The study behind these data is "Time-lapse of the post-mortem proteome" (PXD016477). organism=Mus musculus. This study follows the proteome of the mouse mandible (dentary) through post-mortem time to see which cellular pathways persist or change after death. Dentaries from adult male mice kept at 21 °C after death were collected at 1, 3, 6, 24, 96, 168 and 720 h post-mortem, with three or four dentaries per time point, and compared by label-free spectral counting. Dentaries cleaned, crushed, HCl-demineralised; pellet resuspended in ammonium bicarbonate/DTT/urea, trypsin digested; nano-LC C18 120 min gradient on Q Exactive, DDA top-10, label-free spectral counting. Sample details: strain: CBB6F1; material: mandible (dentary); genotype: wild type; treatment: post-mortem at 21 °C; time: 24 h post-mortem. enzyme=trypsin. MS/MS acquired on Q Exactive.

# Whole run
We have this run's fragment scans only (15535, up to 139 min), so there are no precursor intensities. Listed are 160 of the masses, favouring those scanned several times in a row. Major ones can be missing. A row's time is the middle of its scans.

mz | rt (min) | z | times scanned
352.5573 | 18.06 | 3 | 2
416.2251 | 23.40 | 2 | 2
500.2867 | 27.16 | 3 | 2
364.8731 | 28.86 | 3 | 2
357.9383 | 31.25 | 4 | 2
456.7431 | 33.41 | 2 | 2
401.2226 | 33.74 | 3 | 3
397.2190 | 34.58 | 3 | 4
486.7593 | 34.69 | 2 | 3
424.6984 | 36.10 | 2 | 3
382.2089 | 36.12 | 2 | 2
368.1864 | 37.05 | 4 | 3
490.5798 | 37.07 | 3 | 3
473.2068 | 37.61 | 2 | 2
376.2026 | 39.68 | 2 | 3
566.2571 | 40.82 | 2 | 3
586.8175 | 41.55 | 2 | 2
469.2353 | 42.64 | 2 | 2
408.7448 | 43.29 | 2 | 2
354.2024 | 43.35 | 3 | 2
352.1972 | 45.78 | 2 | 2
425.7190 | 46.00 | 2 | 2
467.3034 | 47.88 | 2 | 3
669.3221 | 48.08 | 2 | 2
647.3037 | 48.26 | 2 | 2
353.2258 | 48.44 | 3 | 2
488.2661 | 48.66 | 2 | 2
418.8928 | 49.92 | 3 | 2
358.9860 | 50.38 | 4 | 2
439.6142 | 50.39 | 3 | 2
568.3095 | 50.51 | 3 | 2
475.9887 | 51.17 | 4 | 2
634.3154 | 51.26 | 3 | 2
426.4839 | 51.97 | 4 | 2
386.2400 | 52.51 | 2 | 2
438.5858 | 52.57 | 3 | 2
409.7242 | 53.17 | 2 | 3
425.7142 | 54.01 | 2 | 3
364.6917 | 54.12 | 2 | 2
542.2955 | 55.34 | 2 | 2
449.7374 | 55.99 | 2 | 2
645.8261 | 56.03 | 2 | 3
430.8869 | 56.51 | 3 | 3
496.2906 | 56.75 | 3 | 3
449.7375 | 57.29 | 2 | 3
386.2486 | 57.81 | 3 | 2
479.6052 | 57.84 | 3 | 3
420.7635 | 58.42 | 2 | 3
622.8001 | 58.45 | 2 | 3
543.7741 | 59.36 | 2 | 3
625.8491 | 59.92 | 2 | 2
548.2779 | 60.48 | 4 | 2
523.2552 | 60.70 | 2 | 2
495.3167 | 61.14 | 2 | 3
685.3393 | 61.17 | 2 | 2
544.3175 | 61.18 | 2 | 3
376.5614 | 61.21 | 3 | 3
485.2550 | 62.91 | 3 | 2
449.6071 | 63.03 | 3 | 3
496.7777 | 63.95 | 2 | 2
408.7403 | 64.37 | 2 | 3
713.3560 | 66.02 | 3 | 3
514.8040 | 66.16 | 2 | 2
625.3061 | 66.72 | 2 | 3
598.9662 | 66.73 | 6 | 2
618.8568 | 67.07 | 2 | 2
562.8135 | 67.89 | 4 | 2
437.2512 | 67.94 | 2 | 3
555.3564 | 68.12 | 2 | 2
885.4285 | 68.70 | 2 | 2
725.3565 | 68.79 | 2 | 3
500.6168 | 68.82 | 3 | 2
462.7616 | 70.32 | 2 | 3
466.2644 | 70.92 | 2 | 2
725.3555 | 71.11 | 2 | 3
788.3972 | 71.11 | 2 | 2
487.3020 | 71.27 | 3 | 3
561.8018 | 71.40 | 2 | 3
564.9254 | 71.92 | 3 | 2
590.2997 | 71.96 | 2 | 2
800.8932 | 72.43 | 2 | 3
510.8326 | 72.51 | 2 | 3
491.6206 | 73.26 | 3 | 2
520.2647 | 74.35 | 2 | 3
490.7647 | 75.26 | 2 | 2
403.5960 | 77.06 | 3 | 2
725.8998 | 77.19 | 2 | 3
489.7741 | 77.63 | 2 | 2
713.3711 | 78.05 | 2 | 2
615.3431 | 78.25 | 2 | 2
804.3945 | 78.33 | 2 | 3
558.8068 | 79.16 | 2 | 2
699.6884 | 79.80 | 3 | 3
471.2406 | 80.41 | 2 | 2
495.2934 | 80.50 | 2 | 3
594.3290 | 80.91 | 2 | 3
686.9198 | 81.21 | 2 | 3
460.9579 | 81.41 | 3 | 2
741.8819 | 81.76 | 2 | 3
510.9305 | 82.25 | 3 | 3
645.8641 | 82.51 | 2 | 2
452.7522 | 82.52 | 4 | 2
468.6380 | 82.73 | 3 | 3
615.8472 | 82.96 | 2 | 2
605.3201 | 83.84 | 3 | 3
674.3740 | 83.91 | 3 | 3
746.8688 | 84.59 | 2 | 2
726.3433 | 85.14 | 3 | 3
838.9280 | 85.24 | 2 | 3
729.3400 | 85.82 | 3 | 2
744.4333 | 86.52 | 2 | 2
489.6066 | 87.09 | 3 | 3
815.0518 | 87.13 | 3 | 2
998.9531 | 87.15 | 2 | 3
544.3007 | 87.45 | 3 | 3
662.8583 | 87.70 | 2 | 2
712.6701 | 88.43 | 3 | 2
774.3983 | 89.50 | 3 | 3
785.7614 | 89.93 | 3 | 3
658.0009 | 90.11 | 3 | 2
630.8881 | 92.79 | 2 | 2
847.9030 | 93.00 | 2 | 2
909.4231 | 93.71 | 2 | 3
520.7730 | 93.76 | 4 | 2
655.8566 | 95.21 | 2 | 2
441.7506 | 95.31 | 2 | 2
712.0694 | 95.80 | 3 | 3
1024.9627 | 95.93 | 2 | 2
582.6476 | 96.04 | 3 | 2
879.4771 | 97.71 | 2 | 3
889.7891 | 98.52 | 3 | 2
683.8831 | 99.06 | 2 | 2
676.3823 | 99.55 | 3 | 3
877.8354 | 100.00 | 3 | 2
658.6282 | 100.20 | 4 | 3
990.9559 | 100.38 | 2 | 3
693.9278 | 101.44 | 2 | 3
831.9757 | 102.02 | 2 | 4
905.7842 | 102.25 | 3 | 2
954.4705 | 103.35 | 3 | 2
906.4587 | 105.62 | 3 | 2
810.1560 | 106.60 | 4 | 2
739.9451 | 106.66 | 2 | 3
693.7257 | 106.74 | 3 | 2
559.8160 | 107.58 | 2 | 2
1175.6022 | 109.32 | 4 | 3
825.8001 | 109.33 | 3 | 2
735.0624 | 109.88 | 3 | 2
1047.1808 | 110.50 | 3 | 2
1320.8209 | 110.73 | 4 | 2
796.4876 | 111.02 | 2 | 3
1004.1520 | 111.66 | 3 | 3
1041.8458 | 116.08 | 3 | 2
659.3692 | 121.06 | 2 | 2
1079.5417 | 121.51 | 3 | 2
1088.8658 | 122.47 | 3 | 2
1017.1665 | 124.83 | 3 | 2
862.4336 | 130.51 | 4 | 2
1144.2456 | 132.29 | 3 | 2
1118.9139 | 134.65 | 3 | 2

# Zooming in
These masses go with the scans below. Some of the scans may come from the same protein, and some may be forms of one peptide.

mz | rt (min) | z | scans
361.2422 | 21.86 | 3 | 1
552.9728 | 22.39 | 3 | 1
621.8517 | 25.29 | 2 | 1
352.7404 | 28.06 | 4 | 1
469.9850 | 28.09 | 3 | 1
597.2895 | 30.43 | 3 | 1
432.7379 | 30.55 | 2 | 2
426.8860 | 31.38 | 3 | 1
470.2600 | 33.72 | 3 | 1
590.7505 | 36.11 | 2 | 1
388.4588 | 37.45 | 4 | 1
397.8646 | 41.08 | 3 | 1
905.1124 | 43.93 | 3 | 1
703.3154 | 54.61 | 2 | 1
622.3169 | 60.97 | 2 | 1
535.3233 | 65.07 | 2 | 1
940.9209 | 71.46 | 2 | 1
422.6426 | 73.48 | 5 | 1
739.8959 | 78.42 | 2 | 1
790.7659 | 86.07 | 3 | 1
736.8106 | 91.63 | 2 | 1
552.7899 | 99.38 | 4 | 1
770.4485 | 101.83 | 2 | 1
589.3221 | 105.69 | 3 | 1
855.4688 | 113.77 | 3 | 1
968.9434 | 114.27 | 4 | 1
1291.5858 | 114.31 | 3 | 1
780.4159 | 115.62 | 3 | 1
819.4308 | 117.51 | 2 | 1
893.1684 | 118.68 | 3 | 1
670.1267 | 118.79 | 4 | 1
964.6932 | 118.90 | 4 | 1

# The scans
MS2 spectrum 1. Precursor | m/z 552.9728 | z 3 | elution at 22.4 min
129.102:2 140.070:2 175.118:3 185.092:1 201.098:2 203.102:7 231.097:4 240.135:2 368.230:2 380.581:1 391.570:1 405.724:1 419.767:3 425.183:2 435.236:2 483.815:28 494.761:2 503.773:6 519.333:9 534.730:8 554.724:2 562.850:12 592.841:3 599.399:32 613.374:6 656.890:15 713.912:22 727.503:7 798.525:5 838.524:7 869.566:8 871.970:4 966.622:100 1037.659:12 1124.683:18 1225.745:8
What each peak is: 966.622: y9; 599.399: y5; 483.815: y9^2; 713.912: y14^2; 1124.683: y11; 656.890: y13^2; 562.850: y11^2; 1037.659: y10; 519.333: y10^2; 1225.745: y12; 869.566: y8; 203.102: a2; 727.503: y6; 613.374: y12^2; 798.525: y7; 231.097: b2; 129.102: y1-H2O; 368.230: internal PAAK; 240.135: internal APA
Suggested sequence: TENSTSAPAAKPKRAK [99%]
Source protein: Histone H1.0 (H1-0, P10922)

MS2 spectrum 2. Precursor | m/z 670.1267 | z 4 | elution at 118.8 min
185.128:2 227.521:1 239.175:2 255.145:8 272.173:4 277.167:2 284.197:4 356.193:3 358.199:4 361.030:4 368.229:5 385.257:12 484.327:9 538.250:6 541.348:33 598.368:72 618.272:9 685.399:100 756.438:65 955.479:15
What each peak is: 685.399: y7; 598.368: y6; 756.438: y8; 541.348: y5; 955.479: b9; 385.257: y3; 484.327: y4; 255.145: y2-NH3; 368.229: y3-NH3; 284.197: b3; 272.173: y2; 356.193: internal LNQ; 185.128: b2
Suggested sequence: LAVANDEELNQLLKGVTIASGGVLPR [90%]
Source protein: Core histone macro-H2A.2 (Macroh2a2, Q8CCK0)

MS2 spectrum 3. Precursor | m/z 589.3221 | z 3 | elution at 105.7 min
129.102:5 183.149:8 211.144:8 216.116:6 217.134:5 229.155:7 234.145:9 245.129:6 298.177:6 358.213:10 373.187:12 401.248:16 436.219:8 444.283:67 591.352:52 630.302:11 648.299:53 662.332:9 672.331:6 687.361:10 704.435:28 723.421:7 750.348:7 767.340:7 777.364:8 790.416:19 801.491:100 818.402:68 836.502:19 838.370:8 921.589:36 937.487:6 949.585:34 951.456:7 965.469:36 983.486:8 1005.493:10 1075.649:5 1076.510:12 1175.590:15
What each peak is: 801.491: y7; 818.402: b8; 444.283: y4; 648.299: b6; 591.352: y5; 965.469: b9; 704.435: y6; 401.248: y7^2; 358.213: internal FPL; 234.145: y2; 183.149: internal PL-CO; 436.219: b4; 211.144: internal PL; 298.177: internal PLS; 245.129: internal FP; 129.102: y1-H2O; 217.134: internal FP-CO
Suggested sequence: KSGYPDIGFPLFPLSK [99%]
Source protein: (E3-independent) E2 ubiquitin-conjugating enzyme UBE2O (Ube2o, Q6ZPJ3)

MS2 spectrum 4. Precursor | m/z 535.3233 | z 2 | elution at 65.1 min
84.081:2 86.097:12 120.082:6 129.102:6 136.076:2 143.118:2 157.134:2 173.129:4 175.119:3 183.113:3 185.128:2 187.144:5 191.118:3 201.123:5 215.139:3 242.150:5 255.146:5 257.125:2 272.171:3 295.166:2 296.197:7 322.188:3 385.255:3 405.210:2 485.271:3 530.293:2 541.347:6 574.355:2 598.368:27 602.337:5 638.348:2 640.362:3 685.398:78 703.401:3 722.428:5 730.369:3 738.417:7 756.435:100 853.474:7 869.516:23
Compared with scan 2, the neutral mass is about 1607.85 Da lighter. Recurring here: scan 2's y2, y3, y5, y6 and y8.
What each peak is: 756.435: y8; 685.398: b8; 598.368: y6; 869.516: y9; 86.097: immonium L/I; 738.417: y8-H2O; 296.197: b3-H2O; 541.347: y5; 187.144: internal TI-CO; 201.123: b2; 255.146: y2-NH3; 173.129: a2; 215.139: internal TI; 175.119: y1; 272.171: y2; 183.113: b2-H2O; 385.255: y3; 157.134: internal IA-CO; 185.128: internal IA
Suggested sequence: VTIASGGVLPR [99%]
Source protein: Core histone macro-H2A.2 (Macroh2a2, Q8CCK0)

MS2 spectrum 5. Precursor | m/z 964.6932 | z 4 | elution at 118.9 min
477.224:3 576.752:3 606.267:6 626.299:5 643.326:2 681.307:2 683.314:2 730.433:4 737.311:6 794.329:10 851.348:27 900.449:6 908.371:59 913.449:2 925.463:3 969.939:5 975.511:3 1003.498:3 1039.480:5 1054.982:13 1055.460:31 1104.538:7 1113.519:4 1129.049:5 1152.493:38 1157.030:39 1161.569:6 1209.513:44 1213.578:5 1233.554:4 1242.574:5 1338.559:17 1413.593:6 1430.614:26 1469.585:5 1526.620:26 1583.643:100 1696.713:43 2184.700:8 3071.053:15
What each peak is: 1583.643: y16; 908.371: y9; 1209.513: y12; 1696.713: y17; 1157.030: y23^2; 1152.493: y11; 851.348: y8; 1430.614: b16; 1526.620: y15; 1338.559: y13; 1054.982: y21^2; 794.329: y7; 737.311: y6; 606.267: y5; 1413.593: b16-NH3; 1469.585: y14; 1213.578: y24^2; 969.939: y19^2; 626.299: b7-NH3; 1039.480: b12-NH3; 1113.519: b13; 1233.554: y25-NH3^2; 576.752: y11^2; 477.224: y4; 925.463: b11; 683.314: b8-NH3; 643.326: b7
Suggested sequence: GIGMGNLGPAGMGMEGIGFGINKIGGMEGPFGGGMENMGR [99%]
Source protein: Heterogeneous nuclear ribonucleoprotein M (Hnrnpm, Q9D0E1)

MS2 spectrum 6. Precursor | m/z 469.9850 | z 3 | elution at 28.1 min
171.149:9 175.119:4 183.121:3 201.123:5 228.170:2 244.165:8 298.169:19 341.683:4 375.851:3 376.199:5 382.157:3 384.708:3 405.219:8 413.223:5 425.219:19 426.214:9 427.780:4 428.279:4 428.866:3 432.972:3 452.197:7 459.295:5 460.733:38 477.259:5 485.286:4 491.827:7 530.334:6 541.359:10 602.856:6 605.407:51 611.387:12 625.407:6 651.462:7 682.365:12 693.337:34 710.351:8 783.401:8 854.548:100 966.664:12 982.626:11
What each peak is: 854.548: y8; 605.407: y11^2; 611.387: internal PVKASK; 982.626: y9; 541.359: y10^2; 171.149: a2; 244.165: y2; 491.827: y9^2; 651.462: b6; 530.334: y5; 459.295: y4; 427.780: y8^2; 228.170: internal VK
Suggested sequence: VVKVKPVKASKPK [99%]
Source protein: Histone H1.0 (H1-0, P10922)

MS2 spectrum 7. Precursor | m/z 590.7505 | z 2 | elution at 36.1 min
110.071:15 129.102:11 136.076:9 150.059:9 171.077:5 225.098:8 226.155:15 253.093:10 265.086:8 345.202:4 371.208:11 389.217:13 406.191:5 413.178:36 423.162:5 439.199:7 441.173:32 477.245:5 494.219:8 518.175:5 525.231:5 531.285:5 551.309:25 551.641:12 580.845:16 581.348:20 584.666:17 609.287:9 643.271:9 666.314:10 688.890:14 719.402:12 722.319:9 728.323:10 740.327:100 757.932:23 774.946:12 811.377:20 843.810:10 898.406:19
What each peak is: 740.327: y6; 413.178: a4; 441.173: b4; 811.377: b7-H2O; 898.406: b8-H2O; 226.155: internal PK; 110.071: immonium H; 389.217: internal PKY; 253.093: internal DH; 666.314: b6; 150.059: y1; 722.319: y6-H2O; 643.271: y5; 136.076: immonium Y; 225.098: internal DH-CO; 265.086: y2; 439.199: y7^2; 171.077: b2-H2O; 406.191: b7-H2O^2; 423.162: b4-H2O
Suggested sequence: STDHPKYSDM [99%]
Source protein: Histone H1.0 (H1-0, P10922)

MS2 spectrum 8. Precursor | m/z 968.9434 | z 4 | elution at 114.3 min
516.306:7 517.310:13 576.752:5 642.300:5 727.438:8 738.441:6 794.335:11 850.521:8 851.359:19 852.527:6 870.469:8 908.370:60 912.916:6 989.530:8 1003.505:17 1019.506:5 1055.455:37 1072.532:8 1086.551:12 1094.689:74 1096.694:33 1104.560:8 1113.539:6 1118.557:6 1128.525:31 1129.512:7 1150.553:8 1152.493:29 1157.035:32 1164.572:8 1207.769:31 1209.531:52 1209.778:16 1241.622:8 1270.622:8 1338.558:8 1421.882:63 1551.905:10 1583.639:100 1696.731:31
What each peak is: 1583.639: y16; 908.370: y9; 1209.531: y12; 1055.455: y10; 1157.035: y23^2; 1696.731: y17; 1128.525: y22^2; 1152.493: y11; 851.359: y8; 794.335: y7; 1338.558: y13; 1164.572: b25-H2O^2; 1129.512: b13; 912.916: y18^2; 576.752: y11^2; 642.300: b7-NH3
Suggested sequence: GIGM[Oxidation]GNLGPAGMGMEGIGFGINKIGGMEGPFGGGMENMGR picked at isotope +1 [55%] or GIGMGNLGPAGM[Oxidation]GMEGIGFGINKIGGMEGPFGGGMENMGR picked at isotope +1 [15%] or GIGMGNLGPAGMGM[Oxidation]EGIGFGINKIGGMEGPFGGGMENMGR picked at isotope +1 [10%] or GIGMGNLGP[Oxidation]AGMGMEGIGFGINKIGGMEGPFGGGMENMGR picked at isotope +1 [10%]
Source protein: Heterogeneous nuclear ribonucleoprotein M (Hnrnpm, Q9D0E1)

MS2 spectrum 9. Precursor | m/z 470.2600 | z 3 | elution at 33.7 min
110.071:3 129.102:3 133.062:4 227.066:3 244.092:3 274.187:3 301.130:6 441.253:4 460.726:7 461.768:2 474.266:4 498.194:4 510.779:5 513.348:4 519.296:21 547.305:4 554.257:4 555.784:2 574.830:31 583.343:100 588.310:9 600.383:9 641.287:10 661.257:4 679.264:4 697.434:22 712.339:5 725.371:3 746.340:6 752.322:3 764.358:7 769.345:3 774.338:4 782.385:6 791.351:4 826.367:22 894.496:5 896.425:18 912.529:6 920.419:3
What each peak is: 583.343: y10^2; 574.830: y10-NH3^2; 697.434: y6; 896.425: b8; 600.383: y5; 912.529: y8; 712.339: b6; 513.348: y4; 129.102: y1-H2O; 227.066: b2-NH3; 244.092: b2
Suggested sequence: DQPRSQPSLRPK [90%]
Source protein: Collagen alpha-2(I) chain (Col1a2, Q01149)

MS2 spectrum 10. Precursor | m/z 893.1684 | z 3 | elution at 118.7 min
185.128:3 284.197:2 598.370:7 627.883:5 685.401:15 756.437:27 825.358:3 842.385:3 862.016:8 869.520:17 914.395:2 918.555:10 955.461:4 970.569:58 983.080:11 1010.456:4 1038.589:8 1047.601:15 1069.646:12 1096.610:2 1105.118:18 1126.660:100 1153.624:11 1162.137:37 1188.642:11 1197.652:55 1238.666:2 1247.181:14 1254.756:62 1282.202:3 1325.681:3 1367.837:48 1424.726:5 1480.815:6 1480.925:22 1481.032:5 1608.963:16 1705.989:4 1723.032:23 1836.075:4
The same neutral mass as scan 2, at another charge and at about the same time. Shared peaks include scan 2's b2, b3, y6, y7 and y8.
What each peak is: 1126.660: y12; 1254.756: y13; 970.569: y10; 1197.652: y23^2; 1367.837: y14; 1162.137: y22^2; 756.437: y8; 1723.032: y17; 1480.925: y15; 1105.118: y21^2; 869.520: y9; 685.401: y7; 1047.601: y20^2; 1247.181: y24^2; 1069.646: y11; 1188.642: y23-H2O^2; 983.080: y19^2; 1153.624: y22-NH3^2; 918.555: y18^2; 862.016: y17^2; 1038.589: y20-H2O^2; 598.370: y6; 627.883: y13^2; 1705.989: y17-NH3; 185.128: b2; 825.358: b8-NH3; 842.385: b8; 1238.666: y24-NH3^2; 1096.610: y21-NH3^2; 284.197: b3
Suggested sequence: LAVANDEELNQLLKGVTIASGGVLPR [99%]
Source protein: Core histone macro-H2A.2 (Macroh2a2, Q8CCK0)

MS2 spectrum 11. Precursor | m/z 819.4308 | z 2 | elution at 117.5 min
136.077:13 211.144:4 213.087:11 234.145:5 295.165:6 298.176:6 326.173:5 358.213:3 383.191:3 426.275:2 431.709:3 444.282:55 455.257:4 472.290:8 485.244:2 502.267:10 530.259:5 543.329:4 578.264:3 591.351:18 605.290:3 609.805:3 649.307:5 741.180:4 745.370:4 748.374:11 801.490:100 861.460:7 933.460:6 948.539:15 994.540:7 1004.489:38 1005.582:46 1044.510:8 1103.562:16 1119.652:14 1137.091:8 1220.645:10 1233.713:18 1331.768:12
Relative to scan 3, this peptide measures about 128.10 Da lighter. Recurring here: scan 3's y2, y4, y5 and y7.
What each peak is: 801.490: y7; 444.282: y4; 1005.582: y9; 591.351: y5; 136.077: immonium Y; 213.087: internal PD; 298.176: internal PLS; 530.259: internal PDIGF; 234.145: y2; 326.173: internal PDI; 211.144: internal PL; 383.191: internal PDIG; 358.213: internal FPL; 426.275: y4-H2O
Suggested sequence: SGYPDIGFPLFPLSK [90%]
Source protein: (E3-independent) E2 ubiquitin-conjugating enzyme UBE2O (Ube2o, Q6ZPJ3)

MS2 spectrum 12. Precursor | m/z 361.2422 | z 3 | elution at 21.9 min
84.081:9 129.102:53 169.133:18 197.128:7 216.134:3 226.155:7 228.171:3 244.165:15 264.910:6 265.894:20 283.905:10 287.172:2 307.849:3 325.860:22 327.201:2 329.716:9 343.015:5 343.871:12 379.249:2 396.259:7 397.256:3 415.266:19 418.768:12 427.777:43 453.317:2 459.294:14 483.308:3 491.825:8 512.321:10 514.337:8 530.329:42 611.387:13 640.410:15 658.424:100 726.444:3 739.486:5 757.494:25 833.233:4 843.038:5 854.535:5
Against scan 6, this peptide measures about 326.23 Da lighter. The peaks in common include that scan's y2, y4, y5, y8^2 and y9^2.
What each peak is: 658.424: y6; 129.102: y1-H2O; 427.777: y8^2; 530.329: y5; 757.494: y7; 415.266: internal KASK; 169.133: internal PV-CO; 640.410: y6-H2O; 244.165: y2; 459.294: y4; 611.387: internal PVKASK; 418.768: y8-H2O^2; 512.321: y5-H2O; 329.716: y6^2; 84.081: immonium K-NH3; 491.825: y9^2; 226.155: y2-H2O; 197.128: internal PV; 396.259: internal PVKA; 739.486: y7-H2O; 483.308: y9-NH3^2; 228.171: b2; 216.134: internal SK; 287.172: internal KAS; 379.249: y7^2; 453.317: internal KPVK
Suggested sequence: VKPVKASKPK [99%]
Source protein: Histone H1.0 (H1-0, P10922)

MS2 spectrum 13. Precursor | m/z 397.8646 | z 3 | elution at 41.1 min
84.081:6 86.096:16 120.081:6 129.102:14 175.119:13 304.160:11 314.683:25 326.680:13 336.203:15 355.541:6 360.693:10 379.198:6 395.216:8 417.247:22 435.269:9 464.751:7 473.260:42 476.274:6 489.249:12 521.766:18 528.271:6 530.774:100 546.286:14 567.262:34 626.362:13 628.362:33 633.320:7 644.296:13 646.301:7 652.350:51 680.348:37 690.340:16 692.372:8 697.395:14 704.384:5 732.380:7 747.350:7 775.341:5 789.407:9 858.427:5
What each peak is: 530.774: y9^2; 473.260: y8^2; 417.247: y3; 521.766: y9-H2O^2; 690.340: y6; 86.096: immonium L/I; 546.286: y4; 175.119: y1; 304.160: y2; 789.407: y7; 464.751: y8-NH3^2; 747.350: a7; 633.320: y5; 646.301: b6; 528.271: y4-H2O; 775.341: b7
Suggested sequence: MDRVGSEIER [99%]
Source protein: Heterogeneous nuclear ribonucleoprotein M (Hnrnpm, Q9D0E1)

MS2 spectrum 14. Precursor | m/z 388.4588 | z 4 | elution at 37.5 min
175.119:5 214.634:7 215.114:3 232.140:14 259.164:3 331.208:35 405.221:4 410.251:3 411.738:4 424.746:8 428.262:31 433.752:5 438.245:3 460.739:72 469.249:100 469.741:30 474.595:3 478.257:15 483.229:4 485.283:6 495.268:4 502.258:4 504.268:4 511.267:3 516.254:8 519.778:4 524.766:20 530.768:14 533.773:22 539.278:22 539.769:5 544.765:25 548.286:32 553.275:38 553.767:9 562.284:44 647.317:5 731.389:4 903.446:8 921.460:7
What each peak is: 460.739: b9-H2O^2; 562.284: b11^2; 553.275: b11-H2O^2; 331.208: y3; 548.286: y11^2; 428.262: y4; 469.741: b9^2; 539.278: y11-H2O^2; 533.773: b10^2; 524.766: b10-H2O^2; 232.140: y2; 553.767: b11-NH3^2; 921.460: b9-NH3; 214.634: y4^2; 485.283: y5; 539.769: y11-NH3^2; 175.119: y1; 519.778: y10^2; 495.268: b5-H2O; 511.267: y10-NH3^2; 215.114: y2-NH3; 410.251: y4-H2O; 438.245: b4-H2O; 474.595: y14^3
Suggested sequence: EGIRGPRGDQGPVGR [99%]
Source protein: Collagen alpha-2(I) chain (Col1a2, Q01149)

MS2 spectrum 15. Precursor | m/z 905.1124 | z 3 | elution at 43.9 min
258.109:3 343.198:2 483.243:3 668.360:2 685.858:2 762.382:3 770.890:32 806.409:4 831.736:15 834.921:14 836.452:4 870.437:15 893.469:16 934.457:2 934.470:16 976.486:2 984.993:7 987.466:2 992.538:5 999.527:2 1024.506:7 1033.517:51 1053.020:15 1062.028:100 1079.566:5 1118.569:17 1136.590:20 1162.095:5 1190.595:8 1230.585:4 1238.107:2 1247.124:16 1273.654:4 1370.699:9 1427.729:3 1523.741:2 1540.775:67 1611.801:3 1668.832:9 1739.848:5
What each peak is: 1062.028: y24^2; 1540.775: y16; 1033.517: y23^2; 770.890: y16^2; 1136.590: y12; 1118.569: y25^2; 1247.124: y28^2; 893.469: y9; 934.470: y21^2; 1053.020: y24-H2O^2; 870.437: y19^2; 834.921: y18^2; 1668.832: y18; 1370.699: y14; 1190.595: y27^2; 984.993: y22^2; 1024.506: y23-H2O^2; 1079.566: y11; 992.538: y10; 1162.095: y26^2; 836.452: y8; 806.409: y17^2; 1273.654: y13; 1427.729: y15; 1611.801: y17; 762.382: y16-NH3^2; 258.109: internal P[Oxidation]GS; 483.243: y4; 1238.107: y28-H2O^2; 1523.741: y16-NH3; 668.360: y6; 685.858: y14^2; 976.486: y22-NH3^2
Suggested sequence: GYP[Oxidation]GSIGPTGAAGAP[Oxidation]GPHGSVGPAGKHGNR [90%]
Source protein: Collagen alpha-2(I) chain (Col1a2, Q01149)

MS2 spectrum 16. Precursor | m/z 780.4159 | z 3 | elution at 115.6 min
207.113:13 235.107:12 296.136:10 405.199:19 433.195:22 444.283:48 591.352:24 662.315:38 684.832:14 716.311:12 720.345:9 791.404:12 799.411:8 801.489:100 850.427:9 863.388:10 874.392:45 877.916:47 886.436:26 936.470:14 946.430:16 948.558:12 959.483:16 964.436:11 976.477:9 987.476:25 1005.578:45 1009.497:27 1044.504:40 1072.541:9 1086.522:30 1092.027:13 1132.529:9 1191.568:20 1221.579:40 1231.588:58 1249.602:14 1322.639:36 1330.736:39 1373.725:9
Relative to scan 3, this peptide measures about 573.28 Da heavier. The peaks in common include scan 3's y4, y5 and y7. Shifted by that mass: scan 3's b4 to 1009.497 (b9 here), b6 to 1221.579 (b11 here).
What each peak is: 801.489: y7; 444.283: y4; 1005.578: y9; 1221.579: b11; 1330.736: y12; 662.315: internal PEKSGY; 1009.497: b9; 591.352: y5; 207.113: a2; 948.558: y8; 235.107: b2
Suggested sequence: SFLPEKSGYPDIGFPLFPLSK [90%]
Source protein: (E3-independent) E2 ubiquitin-conjugating enzyme UBE2O (Ube2o, Q6ZPJ3)

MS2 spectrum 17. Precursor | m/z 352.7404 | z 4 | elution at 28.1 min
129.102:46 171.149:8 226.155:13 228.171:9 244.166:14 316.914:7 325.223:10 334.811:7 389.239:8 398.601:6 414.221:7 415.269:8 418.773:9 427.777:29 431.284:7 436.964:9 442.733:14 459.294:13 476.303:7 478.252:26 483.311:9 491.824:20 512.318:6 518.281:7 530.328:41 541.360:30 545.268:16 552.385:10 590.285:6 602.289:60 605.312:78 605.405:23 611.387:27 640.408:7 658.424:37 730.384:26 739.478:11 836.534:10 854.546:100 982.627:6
The same neutral mass as scan 6, in a different charge state and at about the same time. The peaks in common include that scan's y2, y4, y5, y8, y8^2, y9^2, y10^2 and y11^2.
What each peak is: 854.546: y8; 129.102: y1-H2O; 530.328: y5; 658.424: y6; 541.360: y10^2; 427.777: y8^2; 611.387: internal PVKASK; 605.405: y11^2; 491.824: y9^2; 244.166: y2; 226.155: y2-H2O; 459.294: y4; 739.478: y7-H2O; 836.534: y8-H2O; 325.223: internal VKP; 228.171: internal VK; 483.311: y9-NH3^2; 436.964: y12^3; 418.773: y8-H2O^2; 415.269: internal KASK; 171.149: a2; 640.408: y6-H2O; 512.318: y5-H2O
Suggested sequence: VVKVKPVKASKPK [99%]
Source protein: Histone H1.0 (H1-0, P10922)

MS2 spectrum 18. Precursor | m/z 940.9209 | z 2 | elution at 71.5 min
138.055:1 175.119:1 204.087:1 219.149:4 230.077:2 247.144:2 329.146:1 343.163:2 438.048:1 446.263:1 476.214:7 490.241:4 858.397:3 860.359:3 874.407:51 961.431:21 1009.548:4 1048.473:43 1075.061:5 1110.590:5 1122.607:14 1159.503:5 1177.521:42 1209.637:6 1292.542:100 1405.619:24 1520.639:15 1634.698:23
What each peak is: 1292.542: y11; 874.407: y7; 1048.473: y9; 1177.521: y10; 1405.619: y12; 1634.698: y14; 961.431: y8; 1520.639: y13; 476.214: b4; 1159.503: y10-H2O; 490.241: y3; 219.149: a2; 343.163: internal NDI; 230.077: internal ND; 247.144: b2; 175.119: y1; 329.146: internal VND
Suggested sequence: FVNDIDESSPGTEWER [99%]
Source protein: Clathrin light chain A (Clta, O08585)

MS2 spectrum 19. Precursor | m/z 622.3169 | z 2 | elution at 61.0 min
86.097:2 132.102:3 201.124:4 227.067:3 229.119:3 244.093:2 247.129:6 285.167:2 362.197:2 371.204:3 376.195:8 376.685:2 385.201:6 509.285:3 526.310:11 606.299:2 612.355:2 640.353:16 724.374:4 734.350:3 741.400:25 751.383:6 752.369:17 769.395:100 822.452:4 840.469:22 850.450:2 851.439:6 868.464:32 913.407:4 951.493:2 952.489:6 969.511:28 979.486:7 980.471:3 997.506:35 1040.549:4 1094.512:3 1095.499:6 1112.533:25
What each peak is: no assignments
Suggested sequence: unknown

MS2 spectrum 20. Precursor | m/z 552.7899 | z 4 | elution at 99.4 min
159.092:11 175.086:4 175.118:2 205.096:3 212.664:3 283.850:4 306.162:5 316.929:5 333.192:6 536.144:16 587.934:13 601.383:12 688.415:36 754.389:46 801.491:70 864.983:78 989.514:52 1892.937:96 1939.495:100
What each peak is: 864.983: y15^2; 801.491: y7; 688.415: y6; 601.383: y5; 205.096: b2; 175.118: y1
Suggested sequence: FGSGMNMGRINEILSNALKR [90%]
Source protein: Heterogeneous nuclear ribonucleoprotein M (Hnrnpm, Q9D0E1)

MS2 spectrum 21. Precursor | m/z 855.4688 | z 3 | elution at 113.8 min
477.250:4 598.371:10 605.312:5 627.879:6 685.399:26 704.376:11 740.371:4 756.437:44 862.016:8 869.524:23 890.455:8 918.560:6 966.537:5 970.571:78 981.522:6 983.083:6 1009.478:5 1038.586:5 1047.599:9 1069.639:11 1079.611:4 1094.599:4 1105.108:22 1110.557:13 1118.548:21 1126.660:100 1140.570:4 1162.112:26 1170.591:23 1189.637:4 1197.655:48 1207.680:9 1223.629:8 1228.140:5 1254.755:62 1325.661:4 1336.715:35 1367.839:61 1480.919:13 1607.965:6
Relative to scan 2, the neutral mass is about 113.09 Da lighter. Shared peaks include that scan's y6, y7 and y8.
What each peak is: 1126.660: y12; 970.571: y10; 1254.755: y13; 1367.839: y14; 1197.655: y23^2; 756.437: y8; 685.399: y7; 869.524: y9; 1105.108: y21^2; 1480.919: y15; 1069.639: y11; 598.371: y6; 1047.599: y20^2; 862.016: y17^2; 918.560: y18^2; 983.083: y19^2; 627.879: y13^2; 1038.586: y20-H2O^2
Suggested sequence: AVANDEELNQLLKGVTIASGGVLPR [90%]
Source protein: Core histone macro-H2A.2 (Macroh2a2, Q8CCK0)

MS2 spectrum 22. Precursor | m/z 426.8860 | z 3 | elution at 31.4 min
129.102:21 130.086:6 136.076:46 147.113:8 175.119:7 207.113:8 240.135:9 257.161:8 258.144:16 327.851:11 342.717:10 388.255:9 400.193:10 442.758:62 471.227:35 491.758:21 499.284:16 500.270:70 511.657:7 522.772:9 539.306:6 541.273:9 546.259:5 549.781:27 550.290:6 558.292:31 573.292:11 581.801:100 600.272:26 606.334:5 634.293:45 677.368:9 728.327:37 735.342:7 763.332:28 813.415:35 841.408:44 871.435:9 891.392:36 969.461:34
What each peak is: 136.076: immonium Y; 634.293: b5; 891.392: b7; 471.227: internal ARQD; 558.292: y9^2; 763.332: b6; 549.781: y9-NH3^2; 129.102: y1-H2O; 499.284: y4-NH3; 258.144: y2-NH3; 400.193: internal RQD; 522.772: y8^2; 388.255: y3; 207.113: a2; 147.113: y1; 257.161: y2-H2O; 735.342: a6; 130.086: y1-NH3
Suggested sequence: YARQDEQLQK [99%]
Source protein: Clathrin light chain A (Clta, O08585)

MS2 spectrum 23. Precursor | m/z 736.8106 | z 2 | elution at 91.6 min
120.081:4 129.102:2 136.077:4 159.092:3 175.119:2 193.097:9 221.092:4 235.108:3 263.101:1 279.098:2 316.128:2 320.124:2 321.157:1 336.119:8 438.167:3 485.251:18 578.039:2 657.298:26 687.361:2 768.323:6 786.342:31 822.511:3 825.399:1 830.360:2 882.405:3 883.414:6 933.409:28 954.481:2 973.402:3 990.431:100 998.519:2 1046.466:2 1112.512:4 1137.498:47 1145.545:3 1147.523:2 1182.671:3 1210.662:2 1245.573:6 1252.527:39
What each peak is: 990.431: y8; 1137.498: y9; 1252.527: y10; 786.342: y6; 933.409: y7; 657.298: y5; 485.251: y3; 193.097: a2; 336.119: b3; 768.323: y6-H2O; 221.092: b2; 136.077: immonium Y; 120.081: immonium F; 235.108: internal DF-CO; 973.402: y8-NH3; 320.124: internal DFG; 175.119: y1; 279.098: internal YD; 321.157: y2-NH3; 263.101: internal DF
Suggested sequence: GYDFGFEGDFYR [99%]
Source protein: Collagen alpha-2(I) chain (Col1a2, Q01149)

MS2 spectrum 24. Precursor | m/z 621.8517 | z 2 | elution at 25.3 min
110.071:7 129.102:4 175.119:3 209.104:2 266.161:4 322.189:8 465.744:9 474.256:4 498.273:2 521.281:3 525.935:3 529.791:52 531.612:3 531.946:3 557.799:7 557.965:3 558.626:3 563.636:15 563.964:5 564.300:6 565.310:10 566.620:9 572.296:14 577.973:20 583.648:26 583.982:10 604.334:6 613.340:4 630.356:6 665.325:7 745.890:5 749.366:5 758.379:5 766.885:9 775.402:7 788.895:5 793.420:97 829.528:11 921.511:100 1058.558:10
What each peak is: 921.511: y7; 793.420: y6; 529.791: y8^2; 1058.558: y8; 565.310: y9^2; 322.189: b3; 775.402: y6-H2O; 110.071: immonium H; 630.356: y5; 129.102: y1-H2O; 474.256: y4; 613.340: b5; 266.161: internal HK; 521.281: y8-NH3^2; 498.273: b8^2; 209.104: internal AH
Suggested sequence: LAHKYRPETK [99%]
Source protein: Large ribosomal subunit protein eL8 (Rpl7a, P12970)

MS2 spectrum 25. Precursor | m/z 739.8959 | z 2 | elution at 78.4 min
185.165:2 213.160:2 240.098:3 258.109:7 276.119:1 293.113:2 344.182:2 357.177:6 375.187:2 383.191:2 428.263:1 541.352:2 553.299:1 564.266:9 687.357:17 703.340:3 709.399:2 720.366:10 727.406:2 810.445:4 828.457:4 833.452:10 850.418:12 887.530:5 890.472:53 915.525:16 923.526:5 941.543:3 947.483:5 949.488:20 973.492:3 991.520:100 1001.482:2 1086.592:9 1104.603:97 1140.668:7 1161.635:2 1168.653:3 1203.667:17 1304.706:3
What each peak is: no assignments
Suggested sequence: unidentified

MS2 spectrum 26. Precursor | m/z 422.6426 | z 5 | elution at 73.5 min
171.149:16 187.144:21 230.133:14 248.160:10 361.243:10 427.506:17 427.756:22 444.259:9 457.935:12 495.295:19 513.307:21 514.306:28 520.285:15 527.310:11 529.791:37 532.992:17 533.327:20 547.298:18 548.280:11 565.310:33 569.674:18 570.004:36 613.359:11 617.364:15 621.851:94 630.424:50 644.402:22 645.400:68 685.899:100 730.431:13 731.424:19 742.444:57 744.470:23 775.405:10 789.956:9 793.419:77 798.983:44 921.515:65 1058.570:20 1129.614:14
Relative to scan 24, the neutral mass is about 866.49 Da heavier. Recurring here: scan 24's y6, y7, y8, y8^2 and y9^2.
What each peak is: 685.899: y11^2; 621.851: y10^2; 793.419: y6; 921.515: y7; 742.444: y12^2; 798.983: y13^2; 529.791: y8^2; 565.310: y9^2; 533.327: y13^3 iso1; 1058.570: y8; 495.295: y12^3; 532.992: y13^3; 1129.614: y9; 775.405: y6-H2O; 248.160: y2
Suggested sequence: [Gln->pyro-Glu]-QTATQLLKLAHKYRPETK [99%]
Source protein: Large ribosomal subunit protein eL8 (Rpl7a, P12970)

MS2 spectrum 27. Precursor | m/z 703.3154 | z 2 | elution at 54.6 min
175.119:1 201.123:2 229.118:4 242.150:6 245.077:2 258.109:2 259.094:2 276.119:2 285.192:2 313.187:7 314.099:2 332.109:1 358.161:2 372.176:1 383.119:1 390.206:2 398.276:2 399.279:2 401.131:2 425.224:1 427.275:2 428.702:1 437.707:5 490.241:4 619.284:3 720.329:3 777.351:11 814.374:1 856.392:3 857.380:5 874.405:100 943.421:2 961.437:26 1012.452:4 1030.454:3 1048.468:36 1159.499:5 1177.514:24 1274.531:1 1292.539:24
Against scan 18, the neutral mass is about 475.21 Da lighter. Recurring here: that scan's y1, y3, y7, y8, y9, y10 and y11.
What each peak is: 874.405: y7; 1048.468: y9; 961.437: y8; 1292.539: y11; 1177.514: y10; 777.351: y6; 1159.499: y10-H2O; 857.380: y7-NH3; 437.707: y7^2; 229.118: b2; 490.241: y3; 720.329: y5; 619.284: y4; 1030.454: y9-H2O; 856.392: y7-H2O; 245.077: internal DE; 943.421: y8-H2O; 358.161: b3; 314.099: internal DES-H2O; 201.123: a2; 1274.531: y11-H2O; 332.109: internal DES; 175.119: y1; 428.702: y7-H2O^2
Suggested sequence: IDESSPGTEWER [99%]
Source protein: Clathrin light chain A (Clta, O08585)

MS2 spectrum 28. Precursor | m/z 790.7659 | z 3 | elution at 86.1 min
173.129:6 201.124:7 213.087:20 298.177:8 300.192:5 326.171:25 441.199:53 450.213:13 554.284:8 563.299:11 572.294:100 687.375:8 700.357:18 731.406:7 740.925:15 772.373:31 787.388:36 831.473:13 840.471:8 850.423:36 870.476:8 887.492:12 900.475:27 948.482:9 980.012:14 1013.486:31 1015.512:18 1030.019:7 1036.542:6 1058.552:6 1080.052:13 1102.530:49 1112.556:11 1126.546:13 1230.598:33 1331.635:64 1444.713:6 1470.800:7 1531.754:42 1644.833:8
What each peak is: 1331.635: y12; 1102.530: y10; 1531.754: y14; 787.388: y7; 1230.598: y11; 900.475: y8; 1015.512: y9; 700.357: y6; 450.213: y4; 563.299: y5; 1644.833: y15; 1470.800: b14; 201.124: b2; 1444.713: y13; 173.129: a2; 300.192: b3
Suggested sequence: SLVLGQKLSLTQSDISHIGSMR [99%]
Source protein: Core histone macro-H2A.2 (Macroh2a2, Q8CCK0)

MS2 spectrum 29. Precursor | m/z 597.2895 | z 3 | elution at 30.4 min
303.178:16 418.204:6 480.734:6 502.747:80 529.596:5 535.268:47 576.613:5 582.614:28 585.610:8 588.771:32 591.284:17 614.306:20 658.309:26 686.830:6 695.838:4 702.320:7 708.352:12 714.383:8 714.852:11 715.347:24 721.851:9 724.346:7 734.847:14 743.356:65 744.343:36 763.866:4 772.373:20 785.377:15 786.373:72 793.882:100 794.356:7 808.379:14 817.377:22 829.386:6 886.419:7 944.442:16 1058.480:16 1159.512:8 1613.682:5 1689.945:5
What each peak is: 793.882: y16-NH3^2; 502.747: y10^2; 786.373: b8; 743.356: y15-NH3^2; 535.268: y16^3; 744.343: b15^2; 588.771: y12^2; 658.309: y13-NH3^2; 715.347: y7-NH3; 614.306: y6-NH3; 591.284: precursor-H2O^3; 944.442: b10; 1058.480: b11; 303.178: y3; 808.379: b17^2; 714.852: y14-NH3^2; 886.419: y9-NH3; 829.386: y8-NH3; 686.830: b14^2; 418.204: y4
Suggested sequence: GETGLRGDTGNTGRDGAR [90%]
Source protein: Collagen alpha-2(I) chain (Col1a2, Q01149)

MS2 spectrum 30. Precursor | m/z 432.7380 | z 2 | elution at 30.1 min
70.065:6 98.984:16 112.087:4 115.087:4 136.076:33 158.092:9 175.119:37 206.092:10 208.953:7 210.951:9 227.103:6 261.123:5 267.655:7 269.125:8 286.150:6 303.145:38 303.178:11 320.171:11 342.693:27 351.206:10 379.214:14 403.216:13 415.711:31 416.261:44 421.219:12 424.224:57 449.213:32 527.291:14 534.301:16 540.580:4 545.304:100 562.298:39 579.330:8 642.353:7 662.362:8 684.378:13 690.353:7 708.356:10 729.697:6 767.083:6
What each peak is: no assignments
Suggested sequence: unknown

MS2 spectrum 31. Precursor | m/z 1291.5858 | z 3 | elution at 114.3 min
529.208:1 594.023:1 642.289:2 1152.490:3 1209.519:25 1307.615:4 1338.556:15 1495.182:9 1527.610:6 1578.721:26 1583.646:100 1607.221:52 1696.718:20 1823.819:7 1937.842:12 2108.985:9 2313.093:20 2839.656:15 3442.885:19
Against scan 5, this peptide measures about 16.99 Da heavier. Shared peaks include scan 5's y11, y12, y13, y16 and y17.
What each peak is: 1583.646: y16; 1607.221: y33^2; 1578.721: y32^2; 1209.519: y12; 1696.718: y17; 2313.093: y23; 1338.556: y13; 2108.985: y21; 1152.490: y11; 642.289: b7-H2O; 529.208: b6-H2O
Suggested sequence: GIGM[Oxidation]GN[Deamidated]LGPAGMGMEGIGFGINKIGGMEGPFGGGMENMGR [50%] or GIGM[Oxidation]GNLGPAGMGMEGIGFGINKIGGMEGPFGGGMENMGR picked at isotope +1 [10%]
Source protein: Heterogeneous nuclear ribonucleoprotein M (Hnrnpm, Q9D0E1), if the peptide is right

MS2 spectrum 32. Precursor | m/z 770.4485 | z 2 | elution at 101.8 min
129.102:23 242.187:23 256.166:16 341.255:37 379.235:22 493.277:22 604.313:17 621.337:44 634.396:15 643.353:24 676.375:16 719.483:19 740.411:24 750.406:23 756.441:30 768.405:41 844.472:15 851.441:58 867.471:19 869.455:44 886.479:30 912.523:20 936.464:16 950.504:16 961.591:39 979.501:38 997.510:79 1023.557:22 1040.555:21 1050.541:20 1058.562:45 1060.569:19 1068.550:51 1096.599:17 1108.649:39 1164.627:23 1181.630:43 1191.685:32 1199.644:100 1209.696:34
What each peak is: 1199.644: y11; 621.337: internal PPAINQ; 1181.630: y11-H2O; 1108.649: b10; 961.591: b9; 341.255: b3; 1209.696: b11; 1191.685: b11-H2O; 242.187: b2; 493.277: internal PPAIN; 379.235: internal PPAI; 719.483: b7
Suggested sequence: LKVPPAINQFTQAL [90%]
Source protein: Large ribosomal subunit protein eL8 (Rpl7a, P12970)

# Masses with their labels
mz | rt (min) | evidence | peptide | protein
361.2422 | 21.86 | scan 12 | VKPVKASKPK | H1-0
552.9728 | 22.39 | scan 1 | TENSTSAPAAKPKRAK | H1-0
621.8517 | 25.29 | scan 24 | LAHKYRPETK | Rpl7a
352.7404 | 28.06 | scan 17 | VVKVKPVKASKPK | H1-0
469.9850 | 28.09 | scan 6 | VVKVKPVKASKPK | H1-0
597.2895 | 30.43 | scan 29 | GETGLRGDTGNTGRDGAR | Col1a2
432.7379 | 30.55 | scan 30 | not assigned | -
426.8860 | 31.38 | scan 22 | YARQDEQLQK | Clta
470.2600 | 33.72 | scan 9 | DQPRSQPSLRPK | Col1a2
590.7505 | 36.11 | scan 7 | STDHPKYSDM | H1-0
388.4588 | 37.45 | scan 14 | EGIRGPRGDQGPVGR | Col1a2
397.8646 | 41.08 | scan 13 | MDRVGSEIER | Hnrnpm
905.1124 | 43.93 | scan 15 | GYP[Oxidation]GSIGPTGAAGAP[Oxidation]GPHGSVGPAGKHGNR | Col1a2
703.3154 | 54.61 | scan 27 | IDESSPGTEWER | Clta
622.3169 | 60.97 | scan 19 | not assigned | -
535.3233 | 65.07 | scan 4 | VTIASGGVLPR | Macroh2a2
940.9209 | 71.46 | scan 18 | FVNDIDESSPGTEWER | Clta
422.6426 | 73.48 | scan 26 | [Gln->pyro-Glu]-QTATQLLKLAHKYRPETK | Rpl7a
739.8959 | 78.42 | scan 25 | not assigned | -
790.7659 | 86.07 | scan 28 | SLVLGQKLSLTQSDISHIGSMR | Macroh2a2
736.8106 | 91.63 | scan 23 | GYDFGFEGDFYR | Col1a2
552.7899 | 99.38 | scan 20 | FGSGMNMGRINEILSNALKR | Hnrnpm
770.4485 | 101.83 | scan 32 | LKVPPAINQFTQAL | Rpl7a
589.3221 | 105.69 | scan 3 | KSGYPDIGFPLFPLSK | Ube2o
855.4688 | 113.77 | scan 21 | AVANDEELNQLLKGVTIASGGVLPR | Macroh2a2
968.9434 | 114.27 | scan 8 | GIGM[Oxidation]GNLGPAGMGMEGIGFGINKIGGMEGPFGGGMENMGR picked at isotope +1 (site uncertain) | Hnrnpm
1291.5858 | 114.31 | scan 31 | GIGM[Oxidation]GN[Deamidated]LGPAGMGMEGIGFGINKIGGMEGPFGGGMENMGR (uncertain) | Hnrnpm, if the peptide is right
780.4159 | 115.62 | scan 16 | SFLPEKSGYPDIGFPLFPLSK | Ube2o
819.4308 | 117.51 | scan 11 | SGYPDIGFPLFPLSK | Ube2o
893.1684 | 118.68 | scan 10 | LAVANDEELNQLLKGVTIASGGVLPR | Macroh2a2
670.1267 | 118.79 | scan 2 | LAVANDEELNQLLKGVTIASGGVLPR | Macroh2a2
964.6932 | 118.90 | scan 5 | GIGMGNLGPAGMGMEGIGFGINKIGGMEGPFGGGMENMGR | Hnrnpm

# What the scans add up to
- Scans 1, 6, 7, 12 and 17: 4 peptides of Histone H1.0 (H1-0, P10922). These scans cover residues 2-17, 22-31 and 162-174 of its 194 residues.
- Scans 2, 4, 10, 21 and 28: 4 peptides of Core histone macro-H2A.2 (Macroh2a2, Q8CCK0). These scans cover residues 83-108 and 190-211 of its 372 residues.
- Scans 3, 11 and 16: 3 peptides of (E3-independent) E2 ubiquitin-conjugating enzyme UBE2O (Ube2o, Q6ZPJ3). These scans cover residues 1239-1259 of its 1288 residues.
- Scans 5, 8, 13 and 20: 3 peptides of Heterogeneous nuclear ribonucleoprotein M (Hnrnpm, Q9D0E1). These scans cover residues 322-381 and 426-435 of its 729 residues. Scan 31 may belong here too.
- Scans 9, 14, 15, 23 and 29: 5 peptides of Collagen alpha-2(I) chain (Col1a2, Q01149). These scans cover residues 664-681, 822-836, 955-984, 1113-1124 and 1126-1137 of its 1372 residues.
- Scans 18, 22 and 27: 3 peptides of Clathrin light chain A (Clta, O08585). These scans cover residues 146-155 and 185-200 of its 235 residues.
- Scans 24, 26 and 32: 3 peptides of Large ribosomal subunit protein eL8 (Rpl7a, P12970). These scans cover residues 74-87 and 90-107 of its 266 residues.